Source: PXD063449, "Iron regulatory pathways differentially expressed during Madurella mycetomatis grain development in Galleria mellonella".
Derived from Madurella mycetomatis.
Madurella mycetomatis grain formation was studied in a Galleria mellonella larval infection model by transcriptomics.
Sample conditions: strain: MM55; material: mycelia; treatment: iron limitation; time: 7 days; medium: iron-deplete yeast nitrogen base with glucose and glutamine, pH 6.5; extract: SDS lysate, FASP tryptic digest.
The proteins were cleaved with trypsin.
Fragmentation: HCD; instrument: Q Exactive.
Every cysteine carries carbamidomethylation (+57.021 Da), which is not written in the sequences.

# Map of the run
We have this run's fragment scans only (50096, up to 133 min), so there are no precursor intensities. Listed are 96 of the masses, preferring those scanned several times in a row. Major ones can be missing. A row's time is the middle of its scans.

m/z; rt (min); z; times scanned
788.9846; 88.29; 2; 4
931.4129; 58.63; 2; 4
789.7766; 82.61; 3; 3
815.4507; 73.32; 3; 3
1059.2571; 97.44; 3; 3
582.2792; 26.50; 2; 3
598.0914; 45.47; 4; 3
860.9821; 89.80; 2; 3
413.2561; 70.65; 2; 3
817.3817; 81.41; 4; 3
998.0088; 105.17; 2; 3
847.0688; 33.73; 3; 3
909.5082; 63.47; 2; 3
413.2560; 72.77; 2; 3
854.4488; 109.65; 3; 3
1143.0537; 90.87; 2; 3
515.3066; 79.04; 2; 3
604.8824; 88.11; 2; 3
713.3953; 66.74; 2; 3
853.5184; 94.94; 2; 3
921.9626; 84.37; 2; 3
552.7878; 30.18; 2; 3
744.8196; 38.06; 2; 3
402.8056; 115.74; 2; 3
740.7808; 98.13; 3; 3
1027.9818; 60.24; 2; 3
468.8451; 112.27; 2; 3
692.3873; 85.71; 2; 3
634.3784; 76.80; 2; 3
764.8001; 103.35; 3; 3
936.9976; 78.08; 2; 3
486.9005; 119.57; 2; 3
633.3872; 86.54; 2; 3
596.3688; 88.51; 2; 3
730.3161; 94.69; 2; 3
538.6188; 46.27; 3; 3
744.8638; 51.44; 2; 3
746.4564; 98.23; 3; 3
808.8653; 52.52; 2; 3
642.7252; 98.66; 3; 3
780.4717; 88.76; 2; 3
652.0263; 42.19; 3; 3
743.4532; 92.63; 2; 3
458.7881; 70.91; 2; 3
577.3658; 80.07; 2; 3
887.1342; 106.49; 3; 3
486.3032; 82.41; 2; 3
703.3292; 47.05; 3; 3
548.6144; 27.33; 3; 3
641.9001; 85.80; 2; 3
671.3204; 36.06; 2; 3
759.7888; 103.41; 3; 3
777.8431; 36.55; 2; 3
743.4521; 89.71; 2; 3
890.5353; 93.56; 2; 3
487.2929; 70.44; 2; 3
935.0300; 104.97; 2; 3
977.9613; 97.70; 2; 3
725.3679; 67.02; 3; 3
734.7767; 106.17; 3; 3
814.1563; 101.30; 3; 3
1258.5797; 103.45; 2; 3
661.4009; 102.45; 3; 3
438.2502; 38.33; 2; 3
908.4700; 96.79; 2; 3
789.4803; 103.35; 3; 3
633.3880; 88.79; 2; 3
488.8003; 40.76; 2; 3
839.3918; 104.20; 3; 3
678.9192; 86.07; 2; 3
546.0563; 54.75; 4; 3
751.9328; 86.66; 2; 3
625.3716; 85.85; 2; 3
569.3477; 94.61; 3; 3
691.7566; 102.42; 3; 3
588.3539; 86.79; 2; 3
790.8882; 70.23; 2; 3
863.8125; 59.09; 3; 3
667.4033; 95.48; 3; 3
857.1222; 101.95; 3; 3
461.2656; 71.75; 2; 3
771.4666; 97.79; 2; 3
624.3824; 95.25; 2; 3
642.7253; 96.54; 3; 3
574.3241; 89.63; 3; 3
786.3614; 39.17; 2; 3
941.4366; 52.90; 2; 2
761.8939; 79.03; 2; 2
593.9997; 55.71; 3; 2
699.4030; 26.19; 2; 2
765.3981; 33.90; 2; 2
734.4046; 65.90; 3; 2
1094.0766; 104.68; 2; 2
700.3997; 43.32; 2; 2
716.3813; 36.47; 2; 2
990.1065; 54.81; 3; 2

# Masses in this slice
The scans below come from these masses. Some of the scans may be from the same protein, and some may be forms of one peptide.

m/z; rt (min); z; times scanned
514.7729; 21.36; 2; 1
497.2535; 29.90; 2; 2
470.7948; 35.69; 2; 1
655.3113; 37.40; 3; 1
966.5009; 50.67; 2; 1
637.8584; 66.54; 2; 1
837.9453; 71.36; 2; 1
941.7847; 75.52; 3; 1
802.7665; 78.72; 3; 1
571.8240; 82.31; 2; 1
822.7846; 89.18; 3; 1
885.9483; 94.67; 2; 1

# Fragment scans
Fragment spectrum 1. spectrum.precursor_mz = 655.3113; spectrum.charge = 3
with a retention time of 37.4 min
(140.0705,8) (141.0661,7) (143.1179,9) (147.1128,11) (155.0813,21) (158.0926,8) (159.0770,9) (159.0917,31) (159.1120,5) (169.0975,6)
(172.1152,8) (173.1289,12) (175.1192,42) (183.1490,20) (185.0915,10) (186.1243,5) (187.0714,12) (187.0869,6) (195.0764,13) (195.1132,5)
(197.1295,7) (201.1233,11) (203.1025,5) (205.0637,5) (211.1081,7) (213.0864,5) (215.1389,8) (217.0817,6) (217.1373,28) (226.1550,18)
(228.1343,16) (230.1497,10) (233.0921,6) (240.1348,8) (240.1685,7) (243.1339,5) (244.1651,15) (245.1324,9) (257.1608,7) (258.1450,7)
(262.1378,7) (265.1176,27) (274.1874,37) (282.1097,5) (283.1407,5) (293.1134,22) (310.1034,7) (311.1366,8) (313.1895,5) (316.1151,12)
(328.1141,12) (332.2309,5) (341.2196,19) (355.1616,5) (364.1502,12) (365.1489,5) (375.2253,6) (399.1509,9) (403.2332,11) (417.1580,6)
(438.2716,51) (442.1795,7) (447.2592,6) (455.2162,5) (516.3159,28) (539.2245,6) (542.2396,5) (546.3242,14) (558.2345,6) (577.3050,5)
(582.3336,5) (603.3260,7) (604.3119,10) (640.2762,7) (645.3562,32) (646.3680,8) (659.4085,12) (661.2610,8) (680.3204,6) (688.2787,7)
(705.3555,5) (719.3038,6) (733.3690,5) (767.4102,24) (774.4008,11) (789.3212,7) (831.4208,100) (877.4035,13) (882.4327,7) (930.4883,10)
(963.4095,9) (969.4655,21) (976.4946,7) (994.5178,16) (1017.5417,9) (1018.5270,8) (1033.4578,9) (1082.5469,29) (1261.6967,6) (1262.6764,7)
Peak identities:
831.4208 y7
175.1192 y1
274.1874 y2
645.3562 y5
516.3159 y4
217.1373 a2
228.1343 internal-AVG
316.1151 internal-EDA
403.2332 y3
774.4008 y6
930.4883 y8
245.1324 b2
1033.4578 b9
158.0926 y1-NH3
257.1608 y2-NH3
603.3260 b5
Sequence: MLTKEDEDAVGEEIEVR via the M+1 peak - probable
From: Prefoldin subunit 4 (MMYC01_201968, A0A175WFK7)

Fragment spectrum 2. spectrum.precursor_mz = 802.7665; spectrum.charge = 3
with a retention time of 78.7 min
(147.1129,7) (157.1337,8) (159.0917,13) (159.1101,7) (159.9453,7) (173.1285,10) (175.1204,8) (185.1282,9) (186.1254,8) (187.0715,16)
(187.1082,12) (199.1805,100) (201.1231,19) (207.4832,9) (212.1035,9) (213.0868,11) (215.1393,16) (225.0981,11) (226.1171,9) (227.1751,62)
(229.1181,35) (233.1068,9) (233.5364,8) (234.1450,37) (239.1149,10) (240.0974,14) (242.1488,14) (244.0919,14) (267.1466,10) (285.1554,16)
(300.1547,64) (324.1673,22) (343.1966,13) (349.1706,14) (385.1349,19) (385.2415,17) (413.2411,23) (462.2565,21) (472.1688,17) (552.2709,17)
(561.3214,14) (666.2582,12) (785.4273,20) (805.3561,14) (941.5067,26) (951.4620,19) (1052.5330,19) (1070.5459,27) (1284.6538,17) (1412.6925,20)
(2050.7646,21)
Peak identities:
199.1805 a2
300.1547 internal-LDA
227.1751 b2
234.1450 y2
1070.5459 y10
941.5067 y9
413.2411 internal-LLDA
324.1673 internal-VSH
462.2565 y4
1412.6925 y13
1052.5330 y10-H2O
561.3214 y5
349.1706 y3
147.1129 y1
Sequence: LLLDALQQVENVEGVSHVIDSK - probable
From: Dynein heavy chain, cytoplasmic (MMYC01_210348, A0A175VQU1)

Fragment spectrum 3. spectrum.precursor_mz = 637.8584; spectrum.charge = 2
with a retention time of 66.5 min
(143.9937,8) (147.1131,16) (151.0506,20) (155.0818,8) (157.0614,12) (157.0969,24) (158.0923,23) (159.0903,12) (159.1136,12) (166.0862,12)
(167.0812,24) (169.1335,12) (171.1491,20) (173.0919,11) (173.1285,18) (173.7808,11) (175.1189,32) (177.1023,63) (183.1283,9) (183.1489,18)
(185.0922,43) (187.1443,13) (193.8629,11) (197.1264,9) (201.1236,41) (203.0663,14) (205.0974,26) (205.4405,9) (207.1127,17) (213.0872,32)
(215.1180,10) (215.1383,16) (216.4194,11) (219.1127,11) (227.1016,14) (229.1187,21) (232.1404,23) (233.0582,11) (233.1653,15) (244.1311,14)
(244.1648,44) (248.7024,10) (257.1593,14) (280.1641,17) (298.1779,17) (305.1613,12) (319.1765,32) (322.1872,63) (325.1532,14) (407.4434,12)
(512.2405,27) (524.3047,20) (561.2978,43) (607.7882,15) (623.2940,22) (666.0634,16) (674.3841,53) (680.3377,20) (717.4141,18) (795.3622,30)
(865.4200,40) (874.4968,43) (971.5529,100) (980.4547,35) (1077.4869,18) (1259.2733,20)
Peak identities:
971.5529 y9
177.1023 a2
674.3841 y6
561.2978 y5
874.4968 y8
175.1189 y1
205.0974 b2
232.1404 y2
158.0923 y1-NH3
280.1641 internal-PSI-H2O
298.1779 internal-PSI
Sequence: GFVPSIISLEGR - secure
From: RNA helicase (MMYC01_205408, A0A175W2H9)

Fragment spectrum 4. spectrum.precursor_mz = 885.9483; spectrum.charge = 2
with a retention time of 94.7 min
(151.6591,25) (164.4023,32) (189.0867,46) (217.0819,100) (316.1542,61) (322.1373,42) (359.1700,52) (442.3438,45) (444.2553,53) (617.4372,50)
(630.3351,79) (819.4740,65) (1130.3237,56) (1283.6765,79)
Peak identities:
217.0819 b2
1283.6765 y11
819.4740 y7
316.1542 b3
189.0867 a2
Sequence: SEVATTFTDEILAAFR - favoured
From: Proteasome component ECM29 (MMYC01_208293, A0A175VVY5), if the peptide is right

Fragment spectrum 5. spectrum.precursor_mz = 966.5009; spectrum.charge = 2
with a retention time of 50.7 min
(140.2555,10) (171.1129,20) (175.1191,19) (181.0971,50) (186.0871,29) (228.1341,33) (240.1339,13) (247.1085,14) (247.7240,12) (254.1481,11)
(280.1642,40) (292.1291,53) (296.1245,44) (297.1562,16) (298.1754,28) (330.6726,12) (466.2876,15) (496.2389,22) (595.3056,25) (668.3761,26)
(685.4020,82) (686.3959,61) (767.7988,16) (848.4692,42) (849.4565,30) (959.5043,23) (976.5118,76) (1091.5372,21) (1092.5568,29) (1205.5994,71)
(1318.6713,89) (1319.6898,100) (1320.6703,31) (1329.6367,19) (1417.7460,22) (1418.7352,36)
Peak identities:
1318.6713 y11
685.4020 y6
976.5118 y8
1205.5994 y10
292.1291 internal-QY
848.4692 y7
280.1642 internal-PTV-H2O
228.1341 internal-LN
298.1754 internal-PTV
668.3761 y6-NH3
595.3056 b6-H2O
959.5043 y8-NH3
1417.7460 y12
496.2389 b5-H2O
1091.5372 y9
175.1191 y1
297.1562 internal-PAQ
Sequence: ISDPTVLNDQYPAQLTR via the M+1 peak - secure
From: DNA replication licensing factor MCM7 (MCM7, A0A175W4Q3)

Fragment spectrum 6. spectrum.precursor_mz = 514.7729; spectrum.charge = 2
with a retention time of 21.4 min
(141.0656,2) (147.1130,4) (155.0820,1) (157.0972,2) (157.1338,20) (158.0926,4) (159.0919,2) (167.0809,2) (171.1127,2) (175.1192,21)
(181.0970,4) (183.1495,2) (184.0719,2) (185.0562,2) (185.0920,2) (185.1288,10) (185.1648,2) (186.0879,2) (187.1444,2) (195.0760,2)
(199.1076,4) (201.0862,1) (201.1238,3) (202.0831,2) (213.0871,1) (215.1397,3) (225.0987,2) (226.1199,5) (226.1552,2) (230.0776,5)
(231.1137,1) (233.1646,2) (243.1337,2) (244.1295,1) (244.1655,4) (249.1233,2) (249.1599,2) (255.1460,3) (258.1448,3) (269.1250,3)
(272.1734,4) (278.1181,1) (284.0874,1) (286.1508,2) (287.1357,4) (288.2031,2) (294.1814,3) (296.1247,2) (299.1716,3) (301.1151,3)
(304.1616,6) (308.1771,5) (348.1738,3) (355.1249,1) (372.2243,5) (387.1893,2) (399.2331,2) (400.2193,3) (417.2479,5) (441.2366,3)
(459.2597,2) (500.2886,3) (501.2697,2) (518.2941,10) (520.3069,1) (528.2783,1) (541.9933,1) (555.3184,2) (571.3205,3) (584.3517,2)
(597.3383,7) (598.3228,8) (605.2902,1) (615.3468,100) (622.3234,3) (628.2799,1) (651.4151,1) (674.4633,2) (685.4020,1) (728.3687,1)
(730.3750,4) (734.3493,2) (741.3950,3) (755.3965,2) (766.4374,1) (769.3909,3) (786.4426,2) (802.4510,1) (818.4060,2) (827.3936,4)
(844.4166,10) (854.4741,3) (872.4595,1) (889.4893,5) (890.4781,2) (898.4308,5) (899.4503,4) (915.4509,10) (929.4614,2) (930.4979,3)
Peak identities:
615.3468 y5
175.1192 y1
598.3228 y5-NH3
597.3383 y5-H2O
308.1771 y5^2
158.0926 y1-NH3
272.1734 y2
255.1460 y2-NH3
299.1716 y5-H2O^2
441.2366 internal-ETLP
157.0972 b2
929.4614 y8
Sequence: VGQEETLPR - outside chance
From: Rieske 2Fe-2S iron-sulfur protein YhfW (MMYC01_201951, A0A175WEF9), if the peptide is right

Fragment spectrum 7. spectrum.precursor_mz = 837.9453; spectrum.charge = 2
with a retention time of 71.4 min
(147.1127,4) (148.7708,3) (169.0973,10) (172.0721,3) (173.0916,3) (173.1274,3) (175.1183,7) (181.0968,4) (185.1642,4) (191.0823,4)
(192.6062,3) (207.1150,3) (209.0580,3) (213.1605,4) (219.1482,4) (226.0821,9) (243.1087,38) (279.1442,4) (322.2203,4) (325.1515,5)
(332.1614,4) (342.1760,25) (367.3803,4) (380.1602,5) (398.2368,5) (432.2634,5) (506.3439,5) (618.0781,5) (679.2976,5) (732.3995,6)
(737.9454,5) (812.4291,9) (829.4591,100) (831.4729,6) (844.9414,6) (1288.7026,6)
Peak identities:
829.4591 y7
243.1087 b2
342.1760 b3
812.4291 y7-NH3
226.0821 b2-NH3
175.1183 y1
732.3995 y6
325.1515 b3-NH3
213.1605 internal-VI
185.1642 internal-VI-CO
Sequence: NQVIYLDPPLEFAR - probable
From: Dynein heavy chain, cytoplasmic (MMYC01_210348, A0A175VQU1)

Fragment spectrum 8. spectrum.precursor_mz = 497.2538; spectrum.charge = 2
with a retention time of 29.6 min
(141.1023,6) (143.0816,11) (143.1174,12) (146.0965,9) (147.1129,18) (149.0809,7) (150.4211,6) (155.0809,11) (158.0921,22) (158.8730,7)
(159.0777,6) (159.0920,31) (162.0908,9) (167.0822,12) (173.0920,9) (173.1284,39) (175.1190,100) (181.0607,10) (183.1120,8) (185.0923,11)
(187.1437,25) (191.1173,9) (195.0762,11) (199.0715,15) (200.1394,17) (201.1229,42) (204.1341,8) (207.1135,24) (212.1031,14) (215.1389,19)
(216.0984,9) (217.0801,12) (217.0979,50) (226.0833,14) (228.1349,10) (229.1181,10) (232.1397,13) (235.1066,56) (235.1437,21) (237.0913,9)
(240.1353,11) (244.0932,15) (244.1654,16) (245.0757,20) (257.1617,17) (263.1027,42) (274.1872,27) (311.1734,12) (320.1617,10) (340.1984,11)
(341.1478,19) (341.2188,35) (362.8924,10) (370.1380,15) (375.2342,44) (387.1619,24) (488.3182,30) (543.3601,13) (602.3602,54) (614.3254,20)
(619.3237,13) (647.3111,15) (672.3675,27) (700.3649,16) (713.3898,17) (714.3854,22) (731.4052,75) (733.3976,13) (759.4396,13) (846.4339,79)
Peak identities:
175.1190 y1
846.4339 y7
731.4052 y6
235.1066 a2
602.3602 y5
375.2342 y3
263.1027 b2
488.3182 y4
274.1872 y2
158.0921 y1-NH3
257.1617 y2-NH3
713.3898 y6-H2O
Sequence: FDENLTVR - secure
From: Rieske 2Fe-2S iron-sulfur protein YhfW (MMYC01_201951, A0A175WEF9)

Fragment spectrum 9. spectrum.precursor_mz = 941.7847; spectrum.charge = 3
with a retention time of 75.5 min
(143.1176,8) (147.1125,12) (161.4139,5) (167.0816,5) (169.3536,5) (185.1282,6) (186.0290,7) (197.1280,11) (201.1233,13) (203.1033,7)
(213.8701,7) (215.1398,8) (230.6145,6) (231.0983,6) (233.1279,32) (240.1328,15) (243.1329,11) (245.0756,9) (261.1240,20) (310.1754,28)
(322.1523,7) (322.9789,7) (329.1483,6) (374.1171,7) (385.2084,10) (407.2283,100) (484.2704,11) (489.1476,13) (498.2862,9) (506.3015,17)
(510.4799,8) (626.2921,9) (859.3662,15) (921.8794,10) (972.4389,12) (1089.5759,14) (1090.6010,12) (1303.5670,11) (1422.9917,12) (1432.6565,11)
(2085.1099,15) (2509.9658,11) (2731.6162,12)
Peak identities:
407.2283 y3
310.1754 y2
506.3015 y4
859.3662 b7
240.1328 b2-H2O
489.1476 internal-DEED
147.1125 y1
374.1171 internal-DEE
Sequence: EKEELDDITTELELADEEDVVPYK via the M+1 peak - probable
From: Prefoldin subunit 4 (MMYC01_201968, A0A175WFK7)

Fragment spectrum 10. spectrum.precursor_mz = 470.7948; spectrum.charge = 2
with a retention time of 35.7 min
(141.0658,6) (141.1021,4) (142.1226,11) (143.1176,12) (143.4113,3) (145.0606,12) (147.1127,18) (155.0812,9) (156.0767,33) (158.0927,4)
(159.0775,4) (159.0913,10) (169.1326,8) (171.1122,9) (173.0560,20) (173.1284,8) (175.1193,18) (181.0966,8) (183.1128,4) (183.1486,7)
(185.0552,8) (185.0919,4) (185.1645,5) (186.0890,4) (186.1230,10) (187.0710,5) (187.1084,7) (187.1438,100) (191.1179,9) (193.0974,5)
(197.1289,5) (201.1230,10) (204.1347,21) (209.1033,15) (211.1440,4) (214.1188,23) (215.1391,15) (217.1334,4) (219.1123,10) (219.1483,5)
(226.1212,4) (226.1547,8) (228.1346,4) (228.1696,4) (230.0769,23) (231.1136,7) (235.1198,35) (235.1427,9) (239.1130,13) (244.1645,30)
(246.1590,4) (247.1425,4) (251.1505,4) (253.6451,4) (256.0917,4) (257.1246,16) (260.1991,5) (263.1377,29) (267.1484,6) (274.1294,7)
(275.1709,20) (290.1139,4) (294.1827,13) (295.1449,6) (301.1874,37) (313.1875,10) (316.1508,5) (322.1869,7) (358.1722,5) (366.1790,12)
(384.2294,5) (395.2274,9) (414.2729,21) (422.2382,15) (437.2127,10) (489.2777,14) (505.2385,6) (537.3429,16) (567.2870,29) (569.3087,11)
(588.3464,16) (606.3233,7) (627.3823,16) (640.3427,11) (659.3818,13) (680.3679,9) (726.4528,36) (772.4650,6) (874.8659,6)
Peak identities:
187.1438 a2
301.1874 y3
726.4528 y7
244.1645 y2
414.2729 y4
147.1127 y1
627.3823 y6
215.1391 b2
313.1875 internal-VNV
226.1547 y2-H2O
197.1289 b2-H2O
Sequence: TIVNVLGPK - secure
From: Dynein heavy chain, cytoplasmic (MMYC01_210348, A0A175VQU1)

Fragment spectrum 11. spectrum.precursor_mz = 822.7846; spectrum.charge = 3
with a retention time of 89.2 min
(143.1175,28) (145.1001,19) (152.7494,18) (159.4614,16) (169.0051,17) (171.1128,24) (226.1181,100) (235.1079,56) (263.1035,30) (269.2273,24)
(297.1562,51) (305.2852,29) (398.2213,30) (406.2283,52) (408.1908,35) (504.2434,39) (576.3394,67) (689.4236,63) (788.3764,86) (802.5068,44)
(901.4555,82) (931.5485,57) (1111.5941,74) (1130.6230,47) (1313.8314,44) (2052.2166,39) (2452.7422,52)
Peak identities:
226.1181 internal-PQ
788.3764 b7
901.4555 b8
1111.5941 b10
576.3394 y6
689.4236 y7
931.5485 y9
406.2283 y4
297.1562 internal-PQA
1130.6230 y11
802.5068 y8
504.2434 b5
398.2213 internal-FHL
143.1175 a2
171.1128 b2
Sequence: IGDAFFHLPLPQAQELLGISTAK - secure
From: Prefoldin subunit 4 (MMYC01_201968, A0A175WFK7)

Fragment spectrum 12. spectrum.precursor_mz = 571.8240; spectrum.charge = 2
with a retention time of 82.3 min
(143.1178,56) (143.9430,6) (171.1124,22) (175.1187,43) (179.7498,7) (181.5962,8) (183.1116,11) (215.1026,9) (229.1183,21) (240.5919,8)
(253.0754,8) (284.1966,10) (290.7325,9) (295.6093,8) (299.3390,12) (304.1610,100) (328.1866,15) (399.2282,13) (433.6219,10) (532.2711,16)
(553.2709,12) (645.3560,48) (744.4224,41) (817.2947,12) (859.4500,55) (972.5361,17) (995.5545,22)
Peak identities:
304.1610 y2
143.1178 a2
859.4500 y7
645.3560 y5
175.1187 y1
744.4224 y6
171.1124 b2
229.1183 internal-LD
972.5361 y8
532.2711 y4
328.1866 internal-LDV
284.1966 b3
215.1026 internal-DV
Sequence: GLLDVILDER - secure
From: Dynein heavy chain, cytoplasmic (MMYC01_210348, A0A175VQU1)

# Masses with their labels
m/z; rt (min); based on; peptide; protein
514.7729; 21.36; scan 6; VGQEETLPR (only a guess); Rieske 2Fe-2S iron-sulfur protein YhfW (A0A175WEF9), if the peptide is right
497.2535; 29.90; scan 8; FDENLTVR; Rieske 2Fe-2S iron-sulfur protein YhfW (A0A175WEF9)
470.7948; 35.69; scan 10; TIVNVLGPK; Dynein heavy chain, cytoplasmic (A0A175VQU1)
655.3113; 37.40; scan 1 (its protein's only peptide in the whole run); MLTKEDEDAVGEEIEVR via the M+1 peak; Prefoldin subunit 4 (A0A175WFK7) (rests on one peptide)
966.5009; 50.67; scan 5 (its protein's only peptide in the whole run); ISDPTVLNDQYPAQLTR via the M+1 peak; MCM7 (rests on one peptide)
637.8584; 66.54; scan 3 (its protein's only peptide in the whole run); GFVPSIISLEGR; RNA helicase (A0A175W2H9) (rests on one peptide)
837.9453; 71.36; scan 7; NQVIYLDPPLEFAR; Dynein heavy chain, cytoplasmic (A0A175VQU1)
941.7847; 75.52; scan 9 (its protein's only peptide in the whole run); EKEELDDITTELELADEEDVVPYK via the M+1 peak; Prefoldin subunit 4 (A0A175WFK7) (rests on one peptide)
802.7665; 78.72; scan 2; LLLDALQQVENVEGVSHVIDSK; Dynein heavy chain, cytoplasmic (A0A175VQU1)
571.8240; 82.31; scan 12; GLLDVILDER; Dynein heavy chain, cytoplasmic (A0A175VQU1)
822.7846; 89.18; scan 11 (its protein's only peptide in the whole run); IGDAFFHLPLPQAQELLGISTAK; Prefoldin subunit 4 (A0A175WFK7) (rests on one peptide)
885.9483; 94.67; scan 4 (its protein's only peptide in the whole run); SEVATTFTDEILAAFR (uncertain); Proteasome component ECM29 (A0A175VVY5), if the peptide is right (rests on one peptide)

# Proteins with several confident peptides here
- Scans 1, 9 and 11: 3 peptides of Prefoldin subunit 4 (MMYC01_201968, A0A175WFK7). These scans cover residues 1-17 and 47-93 of its 131 residues.
- Scans 2, 7, 10 and 12: 4 peptides of Dynein heavy chain, cytoplasmic (MMYC01_210348, A0A175VQU1). These scans cover residues 505-513, 1008-1021, 2241-2262 and 3898-3907 of its 4345 residues.